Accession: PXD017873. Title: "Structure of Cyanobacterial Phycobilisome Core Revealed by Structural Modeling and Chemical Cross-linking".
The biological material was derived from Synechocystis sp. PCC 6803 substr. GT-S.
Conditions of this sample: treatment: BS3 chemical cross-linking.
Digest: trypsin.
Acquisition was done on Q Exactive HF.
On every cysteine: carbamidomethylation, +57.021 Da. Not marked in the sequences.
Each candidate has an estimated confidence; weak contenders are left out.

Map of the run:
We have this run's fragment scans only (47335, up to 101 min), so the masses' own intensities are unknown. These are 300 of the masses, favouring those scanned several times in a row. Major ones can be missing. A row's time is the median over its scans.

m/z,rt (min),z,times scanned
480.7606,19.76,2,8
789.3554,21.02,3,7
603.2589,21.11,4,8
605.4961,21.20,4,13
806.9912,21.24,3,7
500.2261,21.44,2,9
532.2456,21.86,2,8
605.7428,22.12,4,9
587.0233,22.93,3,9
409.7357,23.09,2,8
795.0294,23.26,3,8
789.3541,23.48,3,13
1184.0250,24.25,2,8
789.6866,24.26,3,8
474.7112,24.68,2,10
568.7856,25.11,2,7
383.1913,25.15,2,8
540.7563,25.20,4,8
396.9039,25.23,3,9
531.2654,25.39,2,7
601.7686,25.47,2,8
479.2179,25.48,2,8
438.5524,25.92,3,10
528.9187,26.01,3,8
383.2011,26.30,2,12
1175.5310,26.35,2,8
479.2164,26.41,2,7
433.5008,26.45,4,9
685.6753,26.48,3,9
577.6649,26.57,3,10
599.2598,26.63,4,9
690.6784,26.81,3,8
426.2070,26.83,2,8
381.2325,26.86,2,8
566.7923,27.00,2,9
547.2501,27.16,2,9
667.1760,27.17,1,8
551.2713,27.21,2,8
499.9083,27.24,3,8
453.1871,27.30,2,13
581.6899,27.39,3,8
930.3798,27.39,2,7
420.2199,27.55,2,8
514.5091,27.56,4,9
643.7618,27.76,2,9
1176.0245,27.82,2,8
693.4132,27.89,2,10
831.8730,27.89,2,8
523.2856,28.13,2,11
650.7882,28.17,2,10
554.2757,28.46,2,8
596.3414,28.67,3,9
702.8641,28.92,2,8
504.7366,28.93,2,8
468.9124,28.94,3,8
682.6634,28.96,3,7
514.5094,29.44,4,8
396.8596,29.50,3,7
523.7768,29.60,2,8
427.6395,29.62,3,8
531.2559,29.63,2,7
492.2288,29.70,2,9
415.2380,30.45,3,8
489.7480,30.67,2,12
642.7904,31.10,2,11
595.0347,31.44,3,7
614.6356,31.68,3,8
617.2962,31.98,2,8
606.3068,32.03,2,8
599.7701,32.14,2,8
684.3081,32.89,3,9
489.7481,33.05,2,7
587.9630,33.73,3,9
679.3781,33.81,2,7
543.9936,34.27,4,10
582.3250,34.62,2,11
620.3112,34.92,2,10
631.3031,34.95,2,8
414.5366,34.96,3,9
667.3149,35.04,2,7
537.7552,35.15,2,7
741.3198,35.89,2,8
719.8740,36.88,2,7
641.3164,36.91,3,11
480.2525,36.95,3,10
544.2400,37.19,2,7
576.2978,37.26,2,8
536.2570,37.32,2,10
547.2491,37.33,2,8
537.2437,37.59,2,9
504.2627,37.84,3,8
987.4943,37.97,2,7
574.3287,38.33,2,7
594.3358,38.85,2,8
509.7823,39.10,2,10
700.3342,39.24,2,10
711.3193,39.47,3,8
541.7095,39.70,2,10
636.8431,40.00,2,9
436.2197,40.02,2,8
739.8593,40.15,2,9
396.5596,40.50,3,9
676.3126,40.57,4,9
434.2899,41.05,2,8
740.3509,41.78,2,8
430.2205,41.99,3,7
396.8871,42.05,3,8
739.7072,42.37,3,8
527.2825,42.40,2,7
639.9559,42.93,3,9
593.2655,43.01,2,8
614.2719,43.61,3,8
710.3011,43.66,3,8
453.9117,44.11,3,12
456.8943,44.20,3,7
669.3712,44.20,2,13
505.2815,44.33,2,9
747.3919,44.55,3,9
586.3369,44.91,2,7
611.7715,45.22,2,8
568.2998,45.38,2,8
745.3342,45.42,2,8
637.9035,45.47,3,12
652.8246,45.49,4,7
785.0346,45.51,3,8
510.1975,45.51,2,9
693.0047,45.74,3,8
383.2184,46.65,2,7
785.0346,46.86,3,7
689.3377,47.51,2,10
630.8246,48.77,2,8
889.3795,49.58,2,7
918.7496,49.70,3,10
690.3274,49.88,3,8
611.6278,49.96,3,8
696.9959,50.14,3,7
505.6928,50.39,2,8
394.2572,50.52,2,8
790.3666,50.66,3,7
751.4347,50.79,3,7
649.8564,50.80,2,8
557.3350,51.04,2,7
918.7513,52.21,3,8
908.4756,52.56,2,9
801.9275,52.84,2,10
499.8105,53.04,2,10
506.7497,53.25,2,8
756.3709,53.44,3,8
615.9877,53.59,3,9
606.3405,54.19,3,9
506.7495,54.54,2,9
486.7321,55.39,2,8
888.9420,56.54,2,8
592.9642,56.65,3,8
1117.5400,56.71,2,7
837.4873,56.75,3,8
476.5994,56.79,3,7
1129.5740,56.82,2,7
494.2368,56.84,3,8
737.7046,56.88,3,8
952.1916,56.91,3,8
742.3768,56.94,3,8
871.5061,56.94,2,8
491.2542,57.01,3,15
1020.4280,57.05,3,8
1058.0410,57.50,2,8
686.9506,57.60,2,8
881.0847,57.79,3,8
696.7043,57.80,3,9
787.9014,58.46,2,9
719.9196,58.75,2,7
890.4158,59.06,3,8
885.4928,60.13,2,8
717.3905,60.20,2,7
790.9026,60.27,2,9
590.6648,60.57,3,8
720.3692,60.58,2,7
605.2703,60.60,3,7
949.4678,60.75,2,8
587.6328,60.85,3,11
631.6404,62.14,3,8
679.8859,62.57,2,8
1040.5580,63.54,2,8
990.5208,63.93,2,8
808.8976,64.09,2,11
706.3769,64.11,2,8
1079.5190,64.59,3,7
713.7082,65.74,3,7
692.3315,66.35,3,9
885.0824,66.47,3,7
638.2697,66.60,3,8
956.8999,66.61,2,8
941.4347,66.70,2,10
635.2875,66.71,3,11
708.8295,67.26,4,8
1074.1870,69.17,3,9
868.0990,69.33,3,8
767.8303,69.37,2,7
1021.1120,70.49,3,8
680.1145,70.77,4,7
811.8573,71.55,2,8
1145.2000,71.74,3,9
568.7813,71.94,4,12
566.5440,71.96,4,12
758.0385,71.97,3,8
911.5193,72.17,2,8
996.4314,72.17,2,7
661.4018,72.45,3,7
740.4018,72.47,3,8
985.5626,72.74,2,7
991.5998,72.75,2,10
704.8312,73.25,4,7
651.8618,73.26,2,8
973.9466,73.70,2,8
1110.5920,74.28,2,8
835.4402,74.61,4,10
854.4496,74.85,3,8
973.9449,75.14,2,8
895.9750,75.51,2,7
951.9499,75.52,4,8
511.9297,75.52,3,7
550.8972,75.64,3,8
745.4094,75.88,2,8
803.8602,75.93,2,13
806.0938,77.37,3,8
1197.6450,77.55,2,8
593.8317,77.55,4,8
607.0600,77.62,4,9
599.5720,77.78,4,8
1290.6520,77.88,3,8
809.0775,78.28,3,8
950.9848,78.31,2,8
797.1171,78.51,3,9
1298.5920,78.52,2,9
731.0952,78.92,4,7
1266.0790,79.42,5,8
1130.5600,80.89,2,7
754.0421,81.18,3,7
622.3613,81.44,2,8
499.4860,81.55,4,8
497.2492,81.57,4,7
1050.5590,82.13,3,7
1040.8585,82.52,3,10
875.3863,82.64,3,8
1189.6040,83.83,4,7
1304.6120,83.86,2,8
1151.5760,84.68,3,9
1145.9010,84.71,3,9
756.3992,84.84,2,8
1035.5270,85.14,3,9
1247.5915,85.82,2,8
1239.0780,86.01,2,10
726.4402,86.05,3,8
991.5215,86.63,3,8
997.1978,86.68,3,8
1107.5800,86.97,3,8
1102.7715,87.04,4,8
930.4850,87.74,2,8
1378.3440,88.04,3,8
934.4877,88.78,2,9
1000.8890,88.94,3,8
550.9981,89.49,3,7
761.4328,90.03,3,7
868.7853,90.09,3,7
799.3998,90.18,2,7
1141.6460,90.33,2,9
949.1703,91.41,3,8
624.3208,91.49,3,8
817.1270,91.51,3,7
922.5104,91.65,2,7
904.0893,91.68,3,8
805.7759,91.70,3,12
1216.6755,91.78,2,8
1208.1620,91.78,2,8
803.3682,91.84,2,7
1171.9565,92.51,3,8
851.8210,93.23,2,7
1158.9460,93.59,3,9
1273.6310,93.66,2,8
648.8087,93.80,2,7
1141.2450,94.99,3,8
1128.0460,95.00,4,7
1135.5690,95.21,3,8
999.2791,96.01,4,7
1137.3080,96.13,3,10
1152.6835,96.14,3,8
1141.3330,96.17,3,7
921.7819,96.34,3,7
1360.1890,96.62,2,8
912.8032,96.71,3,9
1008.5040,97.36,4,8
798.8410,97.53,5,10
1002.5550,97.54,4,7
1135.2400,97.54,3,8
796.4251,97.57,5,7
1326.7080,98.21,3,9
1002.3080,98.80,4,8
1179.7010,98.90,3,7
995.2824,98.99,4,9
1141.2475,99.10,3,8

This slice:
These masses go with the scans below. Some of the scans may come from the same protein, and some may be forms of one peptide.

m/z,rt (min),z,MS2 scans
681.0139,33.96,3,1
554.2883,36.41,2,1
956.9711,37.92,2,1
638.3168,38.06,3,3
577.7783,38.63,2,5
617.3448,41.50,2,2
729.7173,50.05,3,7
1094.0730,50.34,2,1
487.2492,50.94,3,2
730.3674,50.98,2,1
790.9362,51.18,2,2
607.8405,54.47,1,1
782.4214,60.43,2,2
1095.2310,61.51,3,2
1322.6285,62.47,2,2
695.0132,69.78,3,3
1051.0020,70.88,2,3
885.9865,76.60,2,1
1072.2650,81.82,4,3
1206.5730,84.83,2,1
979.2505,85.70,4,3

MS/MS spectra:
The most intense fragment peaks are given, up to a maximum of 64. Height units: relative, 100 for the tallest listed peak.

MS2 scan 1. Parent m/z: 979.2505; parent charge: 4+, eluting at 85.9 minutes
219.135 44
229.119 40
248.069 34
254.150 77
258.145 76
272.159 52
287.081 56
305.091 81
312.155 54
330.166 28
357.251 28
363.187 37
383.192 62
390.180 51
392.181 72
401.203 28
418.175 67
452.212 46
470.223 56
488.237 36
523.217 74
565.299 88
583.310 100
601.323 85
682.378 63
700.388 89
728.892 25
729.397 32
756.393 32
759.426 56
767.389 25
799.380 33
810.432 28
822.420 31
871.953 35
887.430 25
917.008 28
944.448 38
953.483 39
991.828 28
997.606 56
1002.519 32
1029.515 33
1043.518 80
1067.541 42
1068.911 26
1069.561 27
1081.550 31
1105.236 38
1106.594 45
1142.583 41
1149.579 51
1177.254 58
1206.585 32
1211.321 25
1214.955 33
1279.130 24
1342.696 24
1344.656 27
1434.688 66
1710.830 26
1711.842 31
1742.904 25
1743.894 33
Assignments:
m/z 254.150: b3-H2O
m/z 258.145: internal SIG
m/z 272.159: b3
m/z 312.155: internal LSE-H2O
m/z 330.166: internal LSE
m/z 401.203: internal ALSE
m/z 583.310: b6-H2O
m/z 601.323: b6
m/z 682.378: y12²⁺
m/z 759.426: y14²⁺
m/z 810.432: b9-H2O
m/z 991.828: y27³⁺
m/z 997.606: y9
m/z 1002.519: y19²⁺
m/z 1029.515: y28³⁺
m/z 1081.550: y30³⁺
m/z 1105.236: y31³⁺
m/z 1177.254: y33³⁺
m/z 1214.955: y34³⁺
m/z 1279.130: y24²⁺
m/z 1344.656: y25²⁺
m/z 1710.830: b16
m/z 1711.842: b16 M+1
m/z 1743.894: y16-H2O
Candidate: LSALSEAGVIWVMTHDSIGQGEDGPTHQPIEVLASLR (0.90)
From: Transketolase (tktA, P73282)

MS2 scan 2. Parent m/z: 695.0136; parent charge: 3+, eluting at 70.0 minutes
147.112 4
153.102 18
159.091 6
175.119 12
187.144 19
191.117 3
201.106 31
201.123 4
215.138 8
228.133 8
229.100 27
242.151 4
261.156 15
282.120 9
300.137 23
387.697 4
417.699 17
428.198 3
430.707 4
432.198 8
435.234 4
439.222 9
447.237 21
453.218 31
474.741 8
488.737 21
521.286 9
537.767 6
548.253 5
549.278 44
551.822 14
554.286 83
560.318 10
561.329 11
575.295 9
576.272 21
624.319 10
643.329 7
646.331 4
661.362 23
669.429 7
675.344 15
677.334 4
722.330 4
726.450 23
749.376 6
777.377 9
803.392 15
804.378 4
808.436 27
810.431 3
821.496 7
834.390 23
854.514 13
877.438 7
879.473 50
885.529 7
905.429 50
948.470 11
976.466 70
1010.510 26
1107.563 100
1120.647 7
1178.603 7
Assignments:
m/z 147.112: y1
m/z 159.091: imm W
m/z 187.144: internal TL-CO
m/z 201.106: internal PM-CO
m/z 215.138: internal TL
m/z 229.100: internal PM
m/z 261.156: y2
m/z 282.120: b3
m/z 300.137: internal APM
m/z 417.699: b9²⁺
m/z 428.198: internal PMGAA
m/z 447.237: y3
m/z 453.218: b10²⁺
m/z 488.737: b11²⁺
m/z 521.286: a6
m/z 548.253: internal PMAFT
m/z 549.278: b6
m/z 554.286: y9²⁺
m/z 560.318: y4
m/z 646.331: b7
m/z 661.362: y5
m/z 749.376: a8
m/z 777.377: b8
m/z 808.436: y6
m/z 834.390: b9
m/z 877.438: a10
m/z 879.473: y7
m/z 905.429: b10
m/z 948.470: a11
m/z 976.466: b11
m/z 1010.510: y8
m/z 1107.563: y9
m/z 1178.603: y10
Candidate: SGHPGLPMGAAPMAFTLWNK (0.99)
From: Transketolase (tktA, P73282)

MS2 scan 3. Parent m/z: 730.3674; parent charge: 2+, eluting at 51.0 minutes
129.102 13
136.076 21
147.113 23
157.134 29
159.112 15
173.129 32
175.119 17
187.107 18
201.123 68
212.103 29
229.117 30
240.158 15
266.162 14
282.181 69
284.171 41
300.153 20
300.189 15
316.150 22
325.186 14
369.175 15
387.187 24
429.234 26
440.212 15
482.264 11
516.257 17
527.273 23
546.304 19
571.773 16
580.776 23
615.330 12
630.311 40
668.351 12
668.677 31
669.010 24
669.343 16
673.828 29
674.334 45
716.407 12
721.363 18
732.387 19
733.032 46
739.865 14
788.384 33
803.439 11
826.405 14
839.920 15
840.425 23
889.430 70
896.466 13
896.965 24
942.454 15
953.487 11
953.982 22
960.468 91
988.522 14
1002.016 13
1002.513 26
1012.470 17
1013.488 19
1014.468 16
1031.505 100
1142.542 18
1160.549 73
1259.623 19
Assignments:
m/z 129.102: y1-H2O
m/z 147.113: y1
m/z 159.112: internal SV-CO
m/z 173.129: a2
m/z 187.107: internal SV
m/z 201.123: b2
m/z 229.117: internal VE
m/z 266.162: y2-H2O
m/z 282.181: b3-H2O
m/z 284.171: y2
m/z 300.153: internal VEA
m/z 300.189: b3
m/z 316.150: internal SVE
m/z 387.187: internal SVEA
m/z 429.234: b4
m/z 482.264: b5-H2O
m/z 516.257: y9²⁺
m/z 527.273: y4
m/z 571.773: y10-H2O²⁺
m/z 580.776: y10²⁺
m/z 630.311: y11²⁺
m/z 673.828: y12²⁺
m/z 674.334: y5
m/z 721.363: precursor-H2O²⁺
m/z 788.384: y6
m/z 889.430: y7
m/z 942.454: y8-H2O
m/z 960.468: y8
m/z 1013.488: y9-H2O
m/z 1031.505: y9
m/z 1142.542: y10-H2O
m/z 1160.549: y10
m/z 1259.623: y11
Candidate: LSVEAATNFGWHK (0.99)
From: Transketolase (tktA, P73282)

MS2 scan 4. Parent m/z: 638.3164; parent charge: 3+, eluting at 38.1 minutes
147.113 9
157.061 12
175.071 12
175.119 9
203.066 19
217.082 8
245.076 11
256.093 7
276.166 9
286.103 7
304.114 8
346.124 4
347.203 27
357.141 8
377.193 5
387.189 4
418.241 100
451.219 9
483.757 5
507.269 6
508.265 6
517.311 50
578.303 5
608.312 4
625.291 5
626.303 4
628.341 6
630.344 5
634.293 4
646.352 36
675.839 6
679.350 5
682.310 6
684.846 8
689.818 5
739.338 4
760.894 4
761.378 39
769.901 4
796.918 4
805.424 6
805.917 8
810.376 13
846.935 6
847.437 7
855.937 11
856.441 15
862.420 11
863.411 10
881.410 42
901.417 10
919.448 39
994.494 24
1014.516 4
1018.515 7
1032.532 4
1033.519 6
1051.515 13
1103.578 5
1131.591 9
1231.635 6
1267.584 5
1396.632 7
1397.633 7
Assignments:
m/z 175.071: a2
m/z 175.119: y1
m/z 203.066: b2
m/z 217.082: internal DT
m/z 245.076: internal DE
m/z 276.166: y2
m/z 286.103: b3-H2O
m/z 304.114: b3
m/z 346.124: internal TDE
m/z 347.203: y3
m/z 357.141: b4-H2O
m/z 387.189: internal LGTD
m/z 418.241: y4
m/z 451.219: y9-H2O²⁺
m/z 517.311: y5
m/z 625.291: b14-H2O²⁺
m/z 628.341: y6-H2O
m/z 634.293: b14²⁺
m/z 646.352: y6
m/z 675.839: y14-H2O²⁺
m/z 682.310: b7
m/z 684.846: y14²⁺
m/z 689.818: b15-H2O²⁺
m/z 739.338: b8
m/z 760.894: y16-H2O²⁺
m/z 761.378: y7
m/z 769.901: y16²⁺
m/z 805.424: y17²⁺
m/z 810.376: b9
m/z 846.935: y18-H2O²⁺
m/z 847.437: y18-H2O²⁺ M+1
m/z 855.937: y18²⁺
m/z 856.441: y18²⁺ M+1
m/z 862.420: y8
m/z 881.410: b10
m/z 919.448: y9
m/z 994.494: b11
m/z 1014.516: y10-H2O
m/z 1032.532: y10
m/z 1051.515: b12
m/z 1103.578: y11
m/z 1231.635: y13
m/z 1267.584: b14
m/z 1396.632: b15
m/z 1397.633: b15 M+1
Candidate: SDTAGIHGAALGTDEVAATR (0.99)
From: Transketolase (tktA, P73282)

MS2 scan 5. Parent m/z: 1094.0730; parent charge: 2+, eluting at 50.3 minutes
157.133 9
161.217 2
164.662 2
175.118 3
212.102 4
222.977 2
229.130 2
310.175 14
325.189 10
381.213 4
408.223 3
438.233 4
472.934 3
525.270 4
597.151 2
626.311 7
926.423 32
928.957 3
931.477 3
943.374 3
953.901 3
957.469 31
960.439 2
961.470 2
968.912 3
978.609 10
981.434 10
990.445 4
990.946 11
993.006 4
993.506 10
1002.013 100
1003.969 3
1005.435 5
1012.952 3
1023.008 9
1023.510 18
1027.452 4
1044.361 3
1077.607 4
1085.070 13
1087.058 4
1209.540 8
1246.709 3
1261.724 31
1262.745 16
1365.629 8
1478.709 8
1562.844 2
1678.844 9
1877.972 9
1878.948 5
Assignments:
m/z 157.133: a2
m/z 212.102: internal PN
m/z 310.175: y2
m/z 325.189: internal IPN
m/z 381.213: y3
m/z 438.233: y4
m/z 525.270: y5
m/z 626.311: y6
m/z 926.423: y9
m/z 978.609: b9
m/z 993.006: y19-H2O²⁺
m/z 993.506: y19-NH3²⁺
m/z 1002.013: y19²⁺
m/z 1085.070: precursor-H2O²⁺
m/z 1209.540: y12
m/z 1261.724: b12
m/z 1365.629: y13
m/z 1478.709: y14
m/z 1678.844: y16
m/z 1877.972: b19
Candidate: AIPNLTVIRPADGNETSGAYK (0.99)
From: Transketolase (tktA, P73282)

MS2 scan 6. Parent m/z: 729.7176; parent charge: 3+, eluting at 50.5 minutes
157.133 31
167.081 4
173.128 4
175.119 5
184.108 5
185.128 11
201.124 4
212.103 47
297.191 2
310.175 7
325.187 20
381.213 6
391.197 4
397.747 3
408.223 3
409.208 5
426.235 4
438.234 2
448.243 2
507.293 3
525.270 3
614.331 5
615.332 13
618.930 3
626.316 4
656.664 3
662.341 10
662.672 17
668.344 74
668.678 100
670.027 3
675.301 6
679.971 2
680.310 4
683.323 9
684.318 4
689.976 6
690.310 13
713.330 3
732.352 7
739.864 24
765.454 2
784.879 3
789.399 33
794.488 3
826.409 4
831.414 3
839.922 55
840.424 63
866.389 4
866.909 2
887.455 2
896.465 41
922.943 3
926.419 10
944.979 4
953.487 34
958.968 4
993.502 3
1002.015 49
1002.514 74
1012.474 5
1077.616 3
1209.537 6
The same neutral mass as scan 5, in a different charge state and at about the same time. Recurring here: that scan's y2, y3, y4, y5, y6, y9, y12 and y19²⁺.
Assignments:
m/z 157.133: a2
m/z 185.128: b2
m/z 310.175: y2
m/z 325.187: internal IPN
m/z 381.213: y3
m/z 426.235: internal PNLT
m/z 438.234: y4
m/z 525.270: y5
m/z 626.316: y6
m/z 668.344: y19³⁺
m/z 668.678: y19³⁺ M+1
m/z 683.323: y13²⁺
m/z 739.864: y14²⁺
m/z 789.399: y15²⁺
m/z 831.414: y16-NH3²⁺
m/z 839.922: y16²⁺
m/z 840.424: y16²⁺ M+1
m/z 887.455: y17-H2O²⁺
m/z 896.465: y17²⁺
m/z 926.419: y9
m/z 944.979: y18-NH3²⁺
m/z 953.487: y18²⁺
m/z 993.502: y19-NH3²⁺
m/z 1002.015: y19²⁺
m/z 1002.514: y19²⁺ M+1
m/z 1209.537: y12
Candidate: AIPNLTVIRPADGNETSGAYK (0.99)
From: Transketolase (tktA, P73282)

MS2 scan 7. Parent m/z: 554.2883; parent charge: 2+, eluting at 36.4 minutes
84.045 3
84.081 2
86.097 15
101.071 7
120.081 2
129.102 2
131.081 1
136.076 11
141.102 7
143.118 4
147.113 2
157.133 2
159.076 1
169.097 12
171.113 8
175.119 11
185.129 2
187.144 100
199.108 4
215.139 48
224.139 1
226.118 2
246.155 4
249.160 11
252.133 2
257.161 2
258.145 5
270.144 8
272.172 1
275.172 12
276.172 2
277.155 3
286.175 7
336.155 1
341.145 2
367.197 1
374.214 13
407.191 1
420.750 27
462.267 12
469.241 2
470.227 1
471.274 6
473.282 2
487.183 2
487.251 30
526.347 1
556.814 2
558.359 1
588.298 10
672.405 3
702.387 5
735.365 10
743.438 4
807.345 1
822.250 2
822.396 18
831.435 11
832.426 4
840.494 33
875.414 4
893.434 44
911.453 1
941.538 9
Assignments:
m/z 84.045: imm Q-NH3
m/z 84.081: imm K-NH3
m/z 86.097: imm L/I
m/z 101.071: imm Q
m/z 120.081: imm F
m/z 129.102: y1-H2O
m/z 131.081: internal AS-CO
m/z 147.113: y1
m/z 157.133: internal LA-CO
m/z 159.076: internal AS
m/z 171.113: internal TP-CO
m/z 185.129: internal LA
m/z 187.144: a2
m/z 199.108: internal TP
m/z 215.139: b2
m/z 257.161: y2-H2O
m/z 258.145: y2-NH3
m/z 275.172: y2
m/z 286.175: b3
m/z 336.155: internal SFT
m/z 341.145: internal PDQ
m/z 407.191: internal ASFT
m/z 469.241: y4-H2O
m/z 470.227: y4-NH3
m/z 487.251: y4
m/z 588.298: y5
m/z 735.365: y6
m/z 822.396: y7
m/z 893.434: y8
Candidate: TLASFTPDQK (0.99)
From: Transketolase (tktA, P73282)

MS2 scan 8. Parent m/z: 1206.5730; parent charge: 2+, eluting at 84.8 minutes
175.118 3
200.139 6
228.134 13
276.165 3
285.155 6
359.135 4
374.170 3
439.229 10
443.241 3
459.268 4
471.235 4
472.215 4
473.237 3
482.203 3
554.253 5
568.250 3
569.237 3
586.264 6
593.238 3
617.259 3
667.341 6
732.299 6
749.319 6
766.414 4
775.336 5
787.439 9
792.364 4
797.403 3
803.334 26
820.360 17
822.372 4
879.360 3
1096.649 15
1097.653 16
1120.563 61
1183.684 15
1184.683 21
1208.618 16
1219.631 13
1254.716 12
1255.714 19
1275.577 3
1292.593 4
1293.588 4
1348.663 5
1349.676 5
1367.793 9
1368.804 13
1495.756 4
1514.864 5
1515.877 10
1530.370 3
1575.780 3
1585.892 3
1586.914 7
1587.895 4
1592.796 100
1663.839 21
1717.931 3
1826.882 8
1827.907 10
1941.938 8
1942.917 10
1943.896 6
Assignments:
m/z 175.118: y1
m/z 200.139: a2
m/z 228.134: b2
m/z 276.165: y2
m/z 285.155: b3
m/z 359.135: internal GWD
m/z 374.170: internal PFE
m/z 439.229: y3
m/z 443.241: a4
m/z 471.235: b4
m/z 473.237: internal PFEV
m/z 554.253: y4
m/z 568.250: b5-H2O
m/z 569.237: b5-NH3
m/z 586.264: b5
m/z 667.341: y5
m/z 732.299: b6-NH3
m/z 749.319: b6
m/z 766.414: y6
m/z 792.364: a7
m/z 803.334: b7-NH3
m/z 820.360: b7
m/z 1120.563: y9
m/z 1219.631: y10
m/z 1275.577: b11-NH3
m/z 1292.593: b11
m/z 1293.588: b11 M+1
m/z 1348.663: y11
m/z 1349.676: y11 M+1
m/z 1495.756: y12
m/z 1575.780: y13-NH3
m/z 1592.796: y13
m/z 1663.839: y14
m/z 1826.882: y15
m/z 1941.938: y16
Candidate: NLGWDYAPFEVPQEVLDYTR (0.99)
From: Transketolase (tktA, P73282)
Probable second peptide in the scan: SLYSDEMAFLASPLVGTGIAVNR (2+), giving y4 459.268, y8 787.439, y11 1096.649, y12 1183.684, y13 1254.716, y14 1367.793, y15 1514.864

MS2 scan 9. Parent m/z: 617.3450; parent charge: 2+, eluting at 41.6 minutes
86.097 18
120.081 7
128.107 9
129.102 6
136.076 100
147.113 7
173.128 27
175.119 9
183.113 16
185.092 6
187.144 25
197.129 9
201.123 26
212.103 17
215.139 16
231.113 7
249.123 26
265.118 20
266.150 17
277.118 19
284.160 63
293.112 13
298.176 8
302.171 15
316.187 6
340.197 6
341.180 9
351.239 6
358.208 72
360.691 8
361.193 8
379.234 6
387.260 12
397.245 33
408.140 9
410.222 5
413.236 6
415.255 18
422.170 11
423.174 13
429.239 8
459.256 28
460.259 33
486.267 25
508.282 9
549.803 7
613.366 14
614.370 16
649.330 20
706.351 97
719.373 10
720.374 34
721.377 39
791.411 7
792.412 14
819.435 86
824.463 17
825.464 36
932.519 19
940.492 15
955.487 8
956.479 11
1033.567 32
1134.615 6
Assignments:
m/z 86.097: imm L/I
m/z 129.102: y1-H2O
m/z 136.076: imm Y
m/z 147.113: y1
m/z 173.128: a2
m/z 183.113: b2-H2O
m/z 187.144: internal TI-CO
m/z 197.129: internal TI-H2O
m/z 201.123: b2
m/z 212.103: internal PN
m/z 215.139: internal TI
m/z 284.160: b3-H2O
m/z 298.176: internal TTI-H2O
m/z 302.171: b3
m/z 316.187: internal TTI
m/z 340.197: y3-H2O
m/z 341.180: y3-NH3
m/z 358.208: y3
m/z 387.260: a4
m/z 397.245: b4-H2O
m/z 410.222: y8²⁺
m/z 415.255: b4
m/z 486.267: y5
m/z 508.282: y10-H2O²⁺
m/z 649.330: y6
m/z 706.351: y7
m/z 819.435: y8
m/z 932.519: y9
m/z 1033.567: y10
m/z 1134.615: y11
Candidate: VTTIIGYGAPNK (0.99)
From: Transketolase (tktA, P73282)

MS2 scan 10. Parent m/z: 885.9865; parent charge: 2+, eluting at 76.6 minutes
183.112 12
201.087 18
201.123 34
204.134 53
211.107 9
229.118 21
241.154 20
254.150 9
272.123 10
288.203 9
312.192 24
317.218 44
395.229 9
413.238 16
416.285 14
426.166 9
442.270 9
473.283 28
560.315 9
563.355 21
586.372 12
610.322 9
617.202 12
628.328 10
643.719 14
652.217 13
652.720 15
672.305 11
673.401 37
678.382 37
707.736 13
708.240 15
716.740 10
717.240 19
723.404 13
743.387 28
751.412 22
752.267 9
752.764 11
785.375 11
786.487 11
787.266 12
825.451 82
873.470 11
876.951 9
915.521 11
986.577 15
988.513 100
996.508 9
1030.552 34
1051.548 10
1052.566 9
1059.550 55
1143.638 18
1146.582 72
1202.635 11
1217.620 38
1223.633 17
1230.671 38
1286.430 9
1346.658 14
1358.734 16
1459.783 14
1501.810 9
Assignments:
m/z 241.154: b2
m/z 288.203: y2
m/z 312.192: b3
m/z 395.229: b4-H2O
m/z 413.238: b4
m/z 473.283: y4
m/z 586.372: y5
m/z 610.322: b6-H2O
m/z 628.328: b6
m/z 673.401: y6
m/z 723.404: b7-H2O
m/z 786.487: y7
m/z 915.521: y8
m/z 1030.552: y9
m/z 1143.638: y10
m/z 1230.671: y11
m/z 1358.734: y12
m/z 1459.783: y13
Candidate: [+42.0106]-VVATQSLDELSINAIR (0.99)
From: Transketolase (tktA, P73282)

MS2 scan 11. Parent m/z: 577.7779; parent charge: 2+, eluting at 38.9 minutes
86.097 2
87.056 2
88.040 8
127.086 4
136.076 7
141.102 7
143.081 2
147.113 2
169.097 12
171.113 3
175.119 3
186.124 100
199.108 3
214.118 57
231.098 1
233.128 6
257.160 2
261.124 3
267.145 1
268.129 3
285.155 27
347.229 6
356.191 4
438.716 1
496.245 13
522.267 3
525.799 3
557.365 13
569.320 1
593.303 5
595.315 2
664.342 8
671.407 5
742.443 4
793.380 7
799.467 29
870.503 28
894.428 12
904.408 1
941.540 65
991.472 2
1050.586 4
Assignments:
m/z 136.076: imm Y
m/z 175.119: y1
m/z 233.128: a2
m/z 261.124: b2
m/z 438.716: y8-H2O²⁺
m/z 496.245: y9²⁺
m/z 522.267: y4
m/z 593.303: y5
m/z 664.342: y6
m/z 793.380: y7
m/z 894.428: y8
m/z 991.472: y9
Candidate: YPTEAAAFER (0.90)
From: Transketolase (tktA, P73282)

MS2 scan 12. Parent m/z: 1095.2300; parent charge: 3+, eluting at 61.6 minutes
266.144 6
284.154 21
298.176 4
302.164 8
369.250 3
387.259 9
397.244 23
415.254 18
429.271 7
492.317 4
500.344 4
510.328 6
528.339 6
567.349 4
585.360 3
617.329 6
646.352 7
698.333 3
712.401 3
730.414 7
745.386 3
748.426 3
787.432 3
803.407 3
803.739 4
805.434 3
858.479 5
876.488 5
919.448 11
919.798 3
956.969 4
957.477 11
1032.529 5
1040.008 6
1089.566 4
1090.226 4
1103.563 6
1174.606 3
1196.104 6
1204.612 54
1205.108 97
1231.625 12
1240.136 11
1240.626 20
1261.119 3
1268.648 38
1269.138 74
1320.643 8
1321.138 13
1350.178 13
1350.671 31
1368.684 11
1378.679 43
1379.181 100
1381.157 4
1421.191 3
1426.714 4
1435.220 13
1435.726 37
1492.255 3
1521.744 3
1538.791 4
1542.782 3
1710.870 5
Assignments:
m/z 387.259: a4
m/z 397.244: b4-H2O
m/z 415.254: b4
m/z 429.271: internal TTII
m/z 500.344: a5
m/z 510.328: b5-H2O
m/z 528.339: b5
m/z 567.349: b6-H2O
m/z 585.360: b6
m/z 730.414: b7-H2O
m/z 748.426: b7
m/z 787.432: b8-H2O
m/z 805.434: b8
m/z 858.479: b9-H2O
m/z 876.488: b9
m/z 1089.566: precursor-NH3³⁺
m/z 1196.104: y24-NH3²⁺
m/z 1204.612: y24²⁺
m/z 1205.108: y24²⁺ M+1
m/z 1231.625: y25-NH3²⁺
m/z 1240.136: y25²⁺
m/z 1268.648: y26²⁺
m/z 1350.178: y27²⁺
m/z 1350.671: y27²⁺ M+1
m/z 1378.679: y28²⁺
m/z 1379.181: y28²⁺ M+1
m/z 1426.714: y29-NH3²⁺
m/z 1435.220: y29²⁺
m/z 1435.726: y29²⁺ M+1
Candidate: VTTIIGYGAPNKS[+27.9949]DTAGIHGAALGTDEVAATRK (0.15) or VTTIIGYGAPNKSDTAGIHGAALGTDEVAAT[+27.9949]RK (0.10) or VTTIIGYGAPNKSDTAGIHGAALGT[+27.9949]DEVAATRK (0.05)
These differ only in where the modification sits.
From: Transketolase (tktA, P73282), if the peptide is right

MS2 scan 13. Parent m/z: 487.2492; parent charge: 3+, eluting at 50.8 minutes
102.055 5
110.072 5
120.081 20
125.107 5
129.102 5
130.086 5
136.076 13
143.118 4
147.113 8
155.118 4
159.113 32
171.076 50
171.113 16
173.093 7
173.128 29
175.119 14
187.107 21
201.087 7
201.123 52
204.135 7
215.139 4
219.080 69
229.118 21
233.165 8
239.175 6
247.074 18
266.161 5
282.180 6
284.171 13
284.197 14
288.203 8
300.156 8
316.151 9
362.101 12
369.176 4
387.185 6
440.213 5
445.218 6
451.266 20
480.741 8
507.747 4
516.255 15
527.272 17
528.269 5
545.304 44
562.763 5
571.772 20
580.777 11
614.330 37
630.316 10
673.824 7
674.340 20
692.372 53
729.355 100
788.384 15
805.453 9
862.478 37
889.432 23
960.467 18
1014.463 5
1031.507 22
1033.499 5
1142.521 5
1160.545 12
The same neutral mass as scan 3, in a different charge state and at about the same time. Shared peaks include that scan's y7, y8, y9, y9²⁺, y10, y10²⁺, y11²⁺ and y12²⁺.
Assignments:
m/z 102.055: imm E
m/z 110.072: imm H
m/z 120.081: imm F
m/z 129.102: y1-H2O
m/z 130.086: y1-NH3
m/z 147.113: y1
m/z 173.128: a2
m/z 201.123: b2
m/z 266.161: y2-H2O
m/z 282.180: b3-H2O
m/z 284.171: y2
m/z 300.156: internal VEA
m/z 316.151: internal SVE
m/z 387.185: internal SVEA
m/z 445.218: y7²⁺
m/z 480.741: y8²⁺
m/z 507.747: y9-NH3²⁺
m/z 516.255: y9²⁺
m/z 527.272: y4
m/z 571.772: y10-H2O²⁺
m/z 580.777: y10²⁺
m/z 630.316: y11²⁺
m/z 673.824: y12²⁺
m/z 674.340: y5
m/z 788.384: y6
m/z 889.432: y7
m/z 960.467: y8
m/z 1031.507: y9
m/z 1160.545: y10
Candidate: LSVEAATNFGWHK (0.99)
From: Transketolase (tktA, P73282)

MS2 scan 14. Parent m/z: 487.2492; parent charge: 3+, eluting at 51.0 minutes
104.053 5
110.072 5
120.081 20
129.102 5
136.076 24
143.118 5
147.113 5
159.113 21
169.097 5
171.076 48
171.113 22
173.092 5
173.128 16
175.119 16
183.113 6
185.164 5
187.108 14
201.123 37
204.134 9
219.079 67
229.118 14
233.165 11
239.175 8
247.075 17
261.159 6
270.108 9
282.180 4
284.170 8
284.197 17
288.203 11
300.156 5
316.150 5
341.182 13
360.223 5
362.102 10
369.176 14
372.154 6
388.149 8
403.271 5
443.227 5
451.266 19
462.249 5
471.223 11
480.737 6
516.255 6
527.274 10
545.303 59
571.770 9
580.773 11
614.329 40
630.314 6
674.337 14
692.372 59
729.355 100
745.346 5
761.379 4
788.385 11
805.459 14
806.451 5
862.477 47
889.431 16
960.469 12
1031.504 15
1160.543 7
Same precursor as scan 13 and at about the same time. Shared peaks include that scan's y7, y8, y8²⁺, y9, y9²⁺, y10, y10²⁺ and y11²⁺.
Assignments:
m/z 110.072: imm H
m/z 120.081: imm F
m/z 129.102: y1-H2O
m/z 147.113: y1
m/z 173.128: a2
m/z 183.113: b2-H2O
m/z 201.123: b2
m/z 282.180: b3-H2O
m/z 284.170: y2
m/z 300.156: internal VEA
m/z 316.150: internal SVE
m/z 480.737: y8²⁺
m/z 516.255: y9²⁺
m/z 527.274: y4
m/z 571.770: y10-H2O²⁺
m/z 580.773: y10²⁺
m/z 630.314: y11²⁺
m/z 674.337: y5
m/z 788.385: y6
m/z 889.431: y7
m/z 960.469: y8
m/z 1031.504: y9
m/z 1160.543: y10
Candidate: LSVEAATNFGWHK (0.99)
From: Transketolase (tktA, P73282)

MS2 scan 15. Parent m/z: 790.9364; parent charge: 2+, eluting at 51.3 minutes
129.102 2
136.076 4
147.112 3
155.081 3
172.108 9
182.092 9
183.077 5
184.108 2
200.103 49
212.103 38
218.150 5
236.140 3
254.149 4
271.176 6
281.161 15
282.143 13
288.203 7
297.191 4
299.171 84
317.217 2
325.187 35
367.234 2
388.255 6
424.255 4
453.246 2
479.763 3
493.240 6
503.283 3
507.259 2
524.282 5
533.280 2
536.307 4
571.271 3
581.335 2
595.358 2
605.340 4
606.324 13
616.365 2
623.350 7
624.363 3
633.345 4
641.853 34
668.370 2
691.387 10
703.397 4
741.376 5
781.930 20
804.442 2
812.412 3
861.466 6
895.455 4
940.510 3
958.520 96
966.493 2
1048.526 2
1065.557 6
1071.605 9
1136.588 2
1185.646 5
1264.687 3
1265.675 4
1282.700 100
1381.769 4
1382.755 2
Assignments:
m/z 129.102: y1-H2O
m/z 147.112: y1
m/z 155.081: internal PG
m/z 172.108: a2
m/z 182.092: b2-H2O
m/z 183.077: b2-NH3
m/z 184.108: internal PN-CO
m/z 200.103: b2
m/z 212.103: internal PN
m/z 218.150: y2
m/z 271.176: a3
m/z 281.161: b3-H2O
m/z 282.143: b3-NH3
m/z 299.171: b3
m/z 317.217: y3
m/z 325.187: internal PNL
m/z 388.255: y4
m/z 424.255: internal VPNL
m/z 479.763: y10²⁺
m/z 493.240: b5-NH3
m/z 503.283: y5
m/z 536.307: y11²⁺
m/z 571.271: internal PGTSID
m/z 595.358: a6
m/z 605.340: b6-H2O
m/z 606.324: b6-NH3
m/z 616.365: y6
m/z 623.350: b6
m/z 633.345: y13-NH3²⁺
m/z 641.853: y13²⁺
m/z 691.387: y14²⁺
m/z 703.397: y7
m/z 781.930: precursor-H2O²⁺
m/z 804.442: y8
m/z 861.466: y9
m/z 940.510: y10-H2O
m/z 958.520: y10
m/z 1071.605: y11
m/z 1185.646: y12
m/z 1264.687: y13-H2O
m/z 1265.675: y13-NH3
m/z 1282.700: y13
m/z 1381.769: y14
Candidate: QAVPNLPGTSIDAVAK (0.99)
From: Transketolase (tktA, P73282)

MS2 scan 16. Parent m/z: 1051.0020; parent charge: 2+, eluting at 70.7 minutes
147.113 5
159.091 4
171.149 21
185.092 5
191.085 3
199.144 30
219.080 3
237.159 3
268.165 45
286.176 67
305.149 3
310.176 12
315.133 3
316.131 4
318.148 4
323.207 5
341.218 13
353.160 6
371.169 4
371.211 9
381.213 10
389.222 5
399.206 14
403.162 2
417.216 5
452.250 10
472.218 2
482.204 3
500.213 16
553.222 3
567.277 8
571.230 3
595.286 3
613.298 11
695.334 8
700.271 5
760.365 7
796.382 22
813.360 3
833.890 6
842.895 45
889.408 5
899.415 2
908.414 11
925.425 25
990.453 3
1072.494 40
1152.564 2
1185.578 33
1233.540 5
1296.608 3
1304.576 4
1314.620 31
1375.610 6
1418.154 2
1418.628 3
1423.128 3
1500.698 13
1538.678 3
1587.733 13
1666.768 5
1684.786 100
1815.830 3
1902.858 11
Assignments:
m/z 147.113: y1
m/z 159.091: imm W
m/z 171.149: a2
m/z 185.092: internal PS
m/z 191.085: internal SM-CO
m/z 199.144: b2
m/z 219.080: internal SM
m/z 268.165: b3-H2O
m/z 286.176: b3
m/z 310.176: y2
m/z 316.131: internal WE
m/z 318.148: internal VSM
m/z 353.160: internal PSW-H2O
m/z 371.169: internal PSW
m/z 381.213: y3
m/z 389.222: a4
m/z 399.206: b4-H2O
m/z 403.162: internal SWE
m/z 417.216: b4
m/z 452.250: y4
m/z 500.213: internal PSWE
m/z 567.277: y5
m/z 613.298: internal PSWEL
m/z 695.334: y6
m/z 760.365: internal PSWELF
m/z 796.382: y7
m/z 833.890: y14-H2O²⁺
m/z 842.895: y14²⁺
m/z 899.415: y15-H2O²⁺
m/z 908.414: y15²⁺
m/z 925.425: y8
m/z 1072.494: y9
m/z 1185.578: y10
m/z 1296.608: y11-H2O
m/z 1314.620: y11
m/z 1500.698: y12
m/z 1587.733: y13
m/z 1666.768: y14-H2O
m/z 1684.786: y14
m/z 1815.830: y15
m/z 1902.858: y16
Candidate: VVSMPSWELFETQDAAYK (0.99)
From: Transketolase (tktA, P73282)

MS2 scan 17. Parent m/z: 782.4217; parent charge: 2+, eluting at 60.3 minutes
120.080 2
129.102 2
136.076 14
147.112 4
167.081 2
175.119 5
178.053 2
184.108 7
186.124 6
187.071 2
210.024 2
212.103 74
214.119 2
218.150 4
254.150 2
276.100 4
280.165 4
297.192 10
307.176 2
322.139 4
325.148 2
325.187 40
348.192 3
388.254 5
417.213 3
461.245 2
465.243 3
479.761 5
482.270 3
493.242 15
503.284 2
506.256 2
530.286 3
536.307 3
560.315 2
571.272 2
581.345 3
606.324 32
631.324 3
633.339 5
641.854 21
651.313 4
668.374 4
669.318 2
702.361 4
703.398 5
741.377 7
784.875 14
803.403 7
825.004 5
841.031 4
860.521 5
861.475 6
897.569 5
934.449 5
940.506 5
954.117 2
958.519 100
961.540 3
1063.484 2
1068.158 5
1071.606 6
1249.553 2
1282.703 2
Compared with scan 15, this peptide measures about 17.03 Da lighter. Recurring here: scan 15's y7, y9, y10, y10²⁺, y11, y11²⁺, y13 and y13²⁺. Shifted by that mass: scan 15's b6 to 606.324.
Assignments:
m/z 129.102: y1-H2O
m/z 147.112: y1
m/z 184.108: internal PN-CO
m/z 187.071: internal DA
m/z 212.103: internal PN
m/z 218.150: y2
m/z 254.150: a3
m/z 325.187: internal PNL
m/z 388.254: y4
m/z 465.243: a5
m/z 479.761: y10²⁺
m/z 493.242: b5
m/z 503.284: y5
m/z 536.307: y11²⁺
m/z 571.272: internal PGTSID
m/z 606.324: b6
m/z 633.339: y13-NH3²⁺
m/z 641.854: y13²⁺
m/z 703.398: y7
m/z 861.475: y9
m/z 940.506: y10-H2O
m/z 958.519: y10
m/z 1071.606: y11
m/z 1282.703: y13
Candidate: [-17.0265]-QAVPNLPGTSIDAVAK (0.99)
From: Transketolase (tktA, P73282)

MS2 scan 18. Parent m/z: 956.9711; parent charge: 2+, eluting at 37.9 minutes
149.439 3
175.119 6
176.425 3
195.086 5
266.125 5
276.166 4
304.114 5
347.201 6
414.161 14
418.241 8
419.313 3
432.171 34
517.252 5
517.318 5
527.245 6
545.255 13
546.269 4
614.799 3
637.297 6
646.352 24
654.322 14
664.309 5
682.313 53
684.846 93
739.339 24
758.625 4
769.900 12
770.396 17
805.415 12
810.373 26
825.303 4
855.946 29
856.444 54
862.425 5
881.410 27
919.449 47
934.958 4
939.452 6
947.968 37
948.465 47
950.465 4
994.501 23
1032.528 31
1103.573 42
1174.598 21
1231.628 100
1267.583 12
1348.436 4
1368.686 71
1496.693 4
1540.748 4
The same neutral mass as scan 4, in a different charge state and at about the same time. Recurring here: scan 4's y9, y10, y11, y13, y14²⁺, y16²⁺, y17²⁺ and y18²⁺.
Assignments:
m/z 175.119: y1
m/z 195.086: internal HG
m/z 266.125: internal HGA
m/z 276.166: y2
m/z 304.114: b3
m/z 347.201: y3
m/z 414.161: b5-H2O
m/z 418.241: y4
m/z 432.171: b5
m/z 517.252: b12-H2O²⁺
m/z 527.245: b6-H2O
m/z 545.255: b6
m/z 646.352: y6
m/z 654.322: a7
m/z 664.309: b7-H2O
m/z 682.313: b7
m/z 684.846: y14²⁺
m/z 739.339: b8
m/z 769.900: y16²⁺
m/z 770.396: y16²⁺ M+1
m/z 805.415: y17²⁺
m/z 810.373: b9
m/z 855.946: y18²⁺
m/z 856.444: y18²⁺ M+1
m/z 862.425: y8
m/z 881.410: b10
m/z 919.449: y9
m/z 947.968: precursor-H2O²⁺
m/z 948.465: precursor-NH3²⁺
m/z 994.501: b11
m/z 1032.528: y10
m/z 1103.573: y11
m/z 1174.598: y12
m/z 1231.628: y13
m/z 1267.583: b14
m/z 1368.686: y14
Candidate: SDTAGIHGAALGTDEVAATR (0.99)
From: Transketolase (tktA, P73282)

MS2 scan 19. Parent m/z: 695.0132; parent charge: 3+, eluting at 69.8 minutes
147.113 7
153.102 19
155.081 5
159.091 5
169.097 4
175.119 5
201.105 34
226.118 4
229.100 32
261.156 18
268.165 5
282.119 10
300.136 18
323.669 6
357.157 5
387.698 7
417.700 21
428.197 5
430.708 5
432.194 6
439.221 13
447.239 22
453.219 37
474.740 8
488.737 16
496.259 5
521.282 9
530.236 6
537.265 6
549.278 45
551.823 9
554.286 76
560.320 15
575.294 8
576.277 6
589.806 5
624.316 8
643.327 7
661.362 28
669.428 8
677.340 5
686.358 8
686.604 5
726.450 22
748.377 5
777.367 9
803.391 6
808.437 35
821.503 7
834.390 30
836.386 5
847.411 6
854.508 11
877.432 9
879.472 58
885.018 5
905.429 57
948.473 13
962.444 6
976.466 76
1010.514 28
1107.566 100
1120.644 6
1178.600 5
Same precursor as scan 2 and at about the same time. Recurring here: that scan's y4, y5, y6, y7, y8, y9, y9²⁺ and y10.
Assignments:
m/z 147.113: y1
m/z 155.081: internal PG
m/z 159.091: imm W
m/z 169.097: internal AP
m/z 201.105: internal PM-CO
m/z 229.100: internal PM
m/z 261.156: y2
m/z 268.165: internal PGL
m/z 282.119: b3
m/z 300.136: internal APM
m/z 323.669: b7²⁺
m/z 357.157: internal PMGA
m/z 417.700: b9²⁺
m/z 428.197: internal PMGAA
m/z 447.239: y3
m/z 453.219: b10²⁺
m/z 488.737: b11²⁺
m/z 496.259: internal PGLPM
m/z 521.282: a6
m/z 537.265: b12²⁺
m/z 549.278: b6
m/z 554.286: y9²⁺
m/z 560.320: y4
m/z 589.806: y10²⁺
m/z 661.362: y5
m/z 777.367: b8
m/z 808.437: y6
m/z 834.390: b9
m/z 877.432: a10
m/z 879.472: y7
m/z 905.429: b10
m/z 948.473: a11
m/z 976.466: b11
m/z 1010.514: y8
m/z 1107.566: y9
m/z 1178.600: y10
Candidate: SGHPGLPMGAAPMAFTLWNK (0.99)
From: Transketolase (tktA, P73282)

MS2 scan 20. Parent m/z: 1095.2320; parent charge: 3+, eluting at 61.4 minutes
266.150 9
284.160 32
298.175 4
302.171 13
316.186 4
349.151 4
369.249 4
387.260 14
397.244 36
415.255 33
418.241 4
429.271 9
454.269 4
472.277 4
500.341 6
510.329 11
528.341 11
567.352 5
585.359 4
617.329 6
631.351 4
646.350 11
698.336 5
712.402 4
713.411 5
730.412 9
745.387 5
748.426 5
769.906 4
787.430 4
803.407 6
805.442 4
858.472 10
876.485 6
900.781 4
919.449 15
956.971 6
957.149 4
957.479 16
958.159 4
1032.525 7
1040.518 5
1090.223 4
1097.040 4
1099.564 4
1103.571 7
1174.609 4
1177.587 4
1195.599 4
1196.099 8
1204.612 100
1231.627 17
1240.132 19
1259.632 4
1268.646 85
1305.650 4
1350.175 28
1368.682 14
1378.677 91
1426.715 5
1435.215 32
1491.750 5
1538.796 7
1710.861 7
Assignments:
m/z 284.160: b3-H2O
m/z 298.175: internal TTI-H2O
m/z 302.171: b3
m/z 316.186: internal TTI
m/z 349.151: internal GYGA
m/z 387.260: a4
m/z 397.244: b4-H2O
m/z 415.255: b4
m/z 429.271: internal TTII
m/z 500.341: a5
m/z 510.329: b5-H2O
m/z 528.341: b5
m/z 567.352: b6-H2O
m/z 585.359: b6
m/z 730.412: b7-H2O
m/z 748.426: b7
m/z 787.430: b8-H2O
m/z 805.442: b8
m/z 858.472: b9-H2O
m/z 876.485: b9
m/z 1195.599: y24-H2O²⁺
m/z 1196.099: y24-NH3²⁺
m/z 1204.612: y24²⁺
m/z 1231.627: y25-NH3²⁺
m/z 1240.132: y25²⁺
m/z 1259.632: y26-H2O²⁺
m/z 1268.646: y26²⁺
m/z 1350.175: y27²⁺
m/z 1378.677: y28²⁺
m/z 1426.715: y29-NH3²⁺
m/z 1435.215: y29²⁺
m/z 1491.750: y30²⁺
Candidate: VTTIIGYGAPNKS[+27.9949]DTAGIHGAALGTDEVAATRK (0.15) or VTTIIGYGAPNKSDTAGIHGAALGTDEVAAT[+27.9949]RK (0.10) or VTTIIGYGAPNKSDTAGIHGAALGT[+27.9949]DEVAATRK (0.05) or VTTIIGYGAPNKSDT[+27.9949]AGIHGAALGTDEVAATRK (0.05)
These differ only in where the modification sits.
From: Transketolase (tktA, P73282), if the peptide is right

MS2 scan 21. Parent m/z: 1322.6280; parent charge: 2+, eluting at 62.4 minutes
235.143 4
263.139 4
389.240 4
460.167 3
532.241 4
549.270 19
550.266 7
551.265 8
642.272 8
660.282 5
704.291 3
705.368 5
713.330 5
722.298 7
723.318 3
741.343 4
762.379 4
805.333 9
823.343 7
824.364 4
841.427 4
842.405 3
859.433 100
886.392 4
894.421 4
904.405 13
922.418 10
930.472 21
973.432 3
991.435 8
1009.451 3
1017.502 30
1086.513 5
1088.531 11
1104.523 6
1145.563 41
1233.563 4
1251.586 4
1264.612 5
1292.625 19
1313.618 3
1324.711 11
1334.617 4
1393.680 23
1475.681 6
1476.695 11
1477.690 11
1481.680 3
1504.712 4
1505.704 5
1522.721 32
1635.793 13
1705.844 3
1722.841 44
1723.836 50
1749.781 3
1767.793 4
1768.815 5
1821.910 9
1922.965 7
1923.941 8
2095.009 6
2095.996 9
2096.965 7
Assignments:
m/z 235.143: a2
m/z 263.139: b2
m/z 389.240: y3
m/z 532.241: b5-H2O
m/z 549.270: y4
m/z 704.291: b7-H2O
m/z 705.368: y6
m/z 722.298: b7
m/z 762.379: y7
m/z 805.333: b8-H2O
m/z 823.343: b8
m/z 841.427: y8-H2O
m/z 842.405: y8-NH3
m/z 859.433: y8
m/z 894.421: a9
m/z 904.405: b9-H2O
m/z 922.418: b9
m/z 930.472: y9
m/z 991.435: b10-H2O
m/z 1009.451: b10
m/z 1017.502: y10
m/z 1088.531: y11
m/z 1104.523: b11-H2O
m/z 1145.563: y12
m/z 1233.563: b12-H2O
m/z 1251.586: b12
m/z 1292.625: y13
m/z 1313.618: precursor-H2O²⁺
m/z 1334.617: b13-H2O
m/z 1393.680: y14
m/z 1481.680: b14-H2O
m/z 1504.712: y15-H2O
m/z 1505.704: y15-NH3
m/z 1522.721: y15
m/z 1635.793: y16
m/z 1722.841: y17
m/z 1723.836: y17 M+1
m/z 1767.793: b18-H2O
m/z 1821.910: y18
m/z 1922.965: y19
m/z 2095.009: y21
m/z 2095.996: b22
Candidate: YVGTEGDTVSIETFGASAPGGVCLEK (0.99)
From: Transketolase (tktA, P73282)

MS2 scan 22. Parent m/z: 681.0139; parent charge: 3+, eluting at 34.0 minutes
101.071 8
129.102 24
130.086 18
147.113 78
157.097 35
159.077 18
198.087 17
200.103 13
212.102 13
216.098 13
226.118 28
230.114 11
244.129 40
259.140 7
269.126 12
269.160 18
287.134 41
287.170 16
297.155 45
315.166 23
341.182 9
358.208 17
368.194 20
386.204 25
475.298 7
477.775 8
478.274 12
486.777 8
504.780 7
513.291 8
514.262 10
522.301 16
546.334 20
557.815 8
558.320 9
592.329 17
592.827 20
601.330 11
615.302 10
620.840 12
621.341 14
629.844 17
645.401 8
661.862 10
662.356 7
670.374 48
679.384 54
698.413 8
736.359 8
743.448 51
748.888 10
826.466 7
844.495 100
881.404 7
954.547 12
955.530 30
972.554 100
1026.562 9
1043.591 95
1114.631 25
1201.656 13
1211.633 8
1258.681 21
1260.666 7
Compared with scan 18, the neutral mass is about 128.09 Da heavier. Recurring here: scan 18's b10. Shifted by that mass, divided by the ion's charge: that scan's y3 to 475.298 (y4 here), y4 to 546.334 (y5 here), y14²⁺ to 748.888 (y15²⁺ here).
Assignments:
m/z 129.102: y1-H2O
m/z 130.086: y1-NH3
m/z 147.113: y1
m/z 475.298: y4
m/z 546.334: y5
m/z 645.401: y6
m/z 748.888: y15²⁺
m/z 881.404: b10
Candidate: SDTAGIHGAALGTDEVAATRK (0.70)
From: Transketolase (tktA, P73282), if the peptide is right

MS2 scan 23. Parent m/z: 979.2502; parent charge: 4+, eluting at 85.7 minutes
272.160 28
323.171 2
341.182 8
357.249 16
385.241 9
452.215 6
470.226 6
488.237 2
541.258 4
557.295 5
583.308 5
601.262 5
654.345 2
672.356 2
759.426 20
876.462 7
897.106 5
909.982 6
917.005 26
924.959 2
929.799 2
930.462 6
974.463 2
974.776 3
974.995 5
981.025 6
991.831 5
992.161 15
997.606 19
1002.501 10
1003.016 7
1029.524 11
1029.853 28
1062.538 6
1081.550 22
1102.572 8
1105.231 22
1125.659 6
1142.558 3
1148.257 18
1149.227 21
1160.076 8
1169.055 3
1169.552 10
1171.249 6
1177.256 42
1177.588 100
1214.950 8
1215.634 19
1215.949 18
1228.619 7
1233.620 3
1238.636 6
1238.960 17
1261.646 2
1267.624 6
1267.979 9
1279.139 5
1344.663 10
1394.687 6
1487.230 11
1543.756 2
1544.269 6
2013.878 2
Same precursor as scan 1 and at about the same time. The peaks in common include that scan's y24²⁺, y25²⁺, y27³⁺, y28³⁺, y30³⁺, y31³⁺, y33³⁺ and y34³⁺.
Assignments:
m/z 272.160: b3
m/z 357.249: a4
m/z 385.241: b4
m/z 583.308: b6-H2O
m/z 654.345: b7-H2O
m/z 672.356: b7
m/z 759.426: y14²⁺
m/z 909.982: y17²⁺
m/z 929.799: y26³⁺
m/z 930.462: b27³⁺
m/z 974.995: precursor-NH3⁴⁺
m/z 991.831: y27³⁺
m/z 992.161: y27³⁺ M+1
m/z 997.606: y9
m/z 1002.501: y19²⁺
m/z 1029.524: y28³⁺
m/z 1029.853: y28³⁺ M+1
m/z 1062.538: y29³⁺
m/z 1081.550: y30³⁺
m/z 1102.572: y21²⁺
m/z 1105.231: y31³⁺
m/z 1125.659: y10
m/z 1148.257: y32³⁺
m/z 1160.076: y22²⁺
m/z 1177.256: y33³⁺
m/z 1177.588: y33³⁺ M+1
m/z 1214.950: y34³⁺
m/z 1228.619: y23²⁺
m/z 1238.636: y35³⁺
m/z 1238.960: y35³⁺ M+1
m/z 1267.624: y36³⁺
m/z 1279.139: y24²⁺
m/z 1344.663: y25²⁺
m/z 1487.230: y27²⁺
m/z 1543.756: y28²⁺
m/z 1544.269: y28²⁺ M+1
Candidate: LSALSEAGVIWVMTHDSIGQGEDGPTHQPIEVLASLR (0.99)
From: Transketolase (tktA, P73282)

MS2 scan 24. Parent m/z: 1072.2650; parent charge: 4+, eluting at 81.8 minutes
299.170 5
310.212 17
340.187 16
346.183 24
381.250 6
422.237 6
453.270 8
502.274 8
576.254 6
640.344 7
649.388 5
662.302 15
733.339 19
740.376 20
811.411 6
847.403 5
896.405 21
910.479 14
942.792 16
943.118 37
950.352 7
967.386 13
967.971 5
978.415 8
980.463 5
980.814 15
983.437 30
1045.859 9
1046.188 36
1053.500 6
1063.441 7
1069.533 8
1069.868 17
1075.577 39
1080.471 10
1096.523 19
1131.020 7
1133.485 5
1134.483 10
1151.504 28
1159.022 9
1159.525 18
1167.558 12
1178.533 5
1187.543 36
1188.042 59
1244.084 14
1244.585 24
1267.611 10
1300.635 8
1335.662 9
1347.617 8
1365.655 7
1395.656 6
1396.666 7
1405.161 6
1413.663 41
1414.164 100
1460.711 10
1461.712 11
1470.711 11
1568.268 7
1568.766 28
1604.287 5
Assignments:
m/z 299.170: internal LNA
m/z 310.212: internal PVL
m/z 340.187: internal LPE
m/z 381.250: internal LAPV
m/z 422.237: y3
m/z 453.270: internal LPEL
m/z 649.388: internal PVLPEL
m/z 942.792: y26³⁺
m/z 950.352: b8-NH3
m/z 967.386: b8
m/z 978.415: y8
m/z 980.463: y27³⁺
m/z 1045.859: y29³⁺
m/z 1063.441: b9-NH3
m/z 1069.533: y30³⁺
m/z 1069.868: y30³⁺ M+1
m/z 1080.471: b9
m/z 1133.485: b10-H2O
m/z 1134.483: b10-NH3
m/z 1151.504: b10
m/z 1159.022: y21²⁺
m/z 1159.525: y21²⁺ M+1
m/z 1178.533: y22-H2O²⁺
m/z 1187.543: y22²⁺
m/z 1188.042: y22²⁺ M+1
m/z 1244.084: y23²⁺
m/z 1244.585: y23²⁺ M+1
m/z 1300.635: y24²⁺
m/z 1347.617: b12
m/z 1405.161: y26-NH3²⁺
m/z 1413.663: y26²⁺
m/z 1414.164: y26²⁺ M+1
m/z 1460.711: b13
m/z 1461.712: y27-NH3²⁺
m/z 1568.268: y29²⁺
Candidate: YSEECLNALAPVLPELIGGSADLTHSNLTELHCSGDFQK (0.90)
From: Transketolase (tktA, P73282)

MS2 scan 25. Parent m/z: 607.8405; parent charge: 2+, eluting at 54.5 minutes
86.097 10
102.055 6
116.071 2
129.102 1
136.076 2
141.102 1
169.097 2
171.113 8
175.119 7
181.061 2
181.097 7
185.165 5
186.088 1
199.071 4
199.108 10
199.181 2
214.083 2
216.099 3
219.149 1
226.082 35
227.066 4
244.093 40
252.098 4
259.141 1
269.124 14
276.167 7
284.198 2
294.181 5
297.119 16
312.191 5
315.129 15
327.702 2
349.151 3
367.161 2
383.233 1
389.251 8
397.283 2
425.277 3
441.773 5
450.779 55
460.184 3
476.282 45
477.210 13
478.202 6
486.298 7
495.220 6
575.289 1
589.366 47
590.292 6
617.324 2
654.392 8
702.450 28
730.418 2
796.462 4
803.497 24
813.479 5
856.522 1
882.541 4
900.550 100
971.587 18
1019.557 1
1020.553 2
Assignments:
m/z 86.097: imm L/I
m/z 102.055: a1
m/z 141.102: internal AP-CO
m/z 169.097: internal AP
m/z 171.113: internal PT-CO
m/z 175.119: y1
m/z 181.097: internal PT-H2O
m/z 186.088: internal NA
m/z 199.108: internal PT
m/z 216.099: a2
m/z 226.082: b2-H2O
m/z 227.066: b2-NH3
m/z 244.093: b2
m/z 259.141: y2-NH3
m/z 276.167: y2
m/z 294.181: internal PTL-H2O
m/z 297.119: b3-H2O
m/z 312.191: internal PTL
m/z 315.129: b3
m/z 389.251: y3
m/z 425.277: internal PTLL
m/z 441.773: y8-H2O²⁺
m/z 450.779: y8²⁺
m/z 476.282: y4
m/z 486.298: y9²⁺
m/z 495.220: b5-H2O
m/z 589.366: y5
m/z 702.450: y6
m/z 803.497: y7
m/z 882.541: y8-H2O
m/z 900.550: y8
m/z 971.587: y9
Candidate: ENAPTLLSLTR (0.99)
From: Transketolase (tktA, P73282)

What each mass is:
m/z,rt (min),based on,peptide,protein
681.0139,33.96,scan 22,SDTAGIHGAALGTDEVAATRK (uncertain),"tktA, if the peptide is right"
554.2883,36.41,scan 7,TLASFTPDQK,tktA
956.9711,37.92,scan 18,SDTAGIHGAALGTDEVAATR,tktA
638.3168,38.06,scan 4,SDTAGIHGAALGTDEVAATR,tktA
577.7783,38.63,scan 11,YPTEAAAFER,tktA
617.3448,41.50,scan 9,VTTIIGYGAPNK,tktA
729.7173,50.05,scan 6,AIPNLTVIRPADGNETSGAYK,tktA
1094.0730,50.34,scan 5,AIPNLTVIRPADGNETSGAYK,tktA
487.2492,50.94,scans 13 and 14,LSVEAATNFGWHK,tktA
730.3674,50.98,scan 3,LSVEAATNFGWHK,tktA
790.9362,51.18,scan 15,QAVPNLPGTSIDAVAK,tktA
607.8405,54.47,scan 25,ENAPTLLSLTR,tktA
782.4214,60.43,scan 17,[-17.0265]-QAVPNLPGTSIDAVAK,tktA
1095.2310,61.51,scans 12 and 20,VTTIIGYGAPNKS[+27.9949]DTAGIHGAALGTDEVAATRK (only a guess),"tktA, if the peptide is right"
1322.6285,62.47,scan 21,YVGTEGDTVSIETFGASAPGGVCLEK,tktA
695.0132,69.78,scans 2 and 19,SGHPGLPMGAAPMAFTLWNK,tktA
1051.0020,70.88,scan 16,VVSMPSWELFETQDAAYK,tktA
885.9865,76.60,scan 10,[+42.0106]-VVATQSLDELSINAIR,tktA
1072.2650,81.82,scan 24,YSEECLNALAPVLPELIGGSADLTHSNLTELHCSGDFQK,tktA
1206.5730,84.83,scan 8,NLGWDYAPFEVPQEVLDYTR,tktA
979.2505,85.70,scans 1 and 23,LSALSEAGVIWVMTHDSIGQGEDGPTHQPIEVLASLR,tktA

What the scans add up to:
- Scans 1, 2, 3, 4, 5, 6, 7, 8, 9, 10, 11, 13, 14, 15, 16, 17, 18, 19, 21, 23, 24 and 25: 15 peptides of Transketolase (tktA, P73282). These scans cover residues 2-17, 29-48, 250-281, 283-302, 326-335, 348-357, 364-402, 453-510, 518-544, 586-603 and 615-653 of its 670 residues. Scans 12, 20 and 22 may belong here too.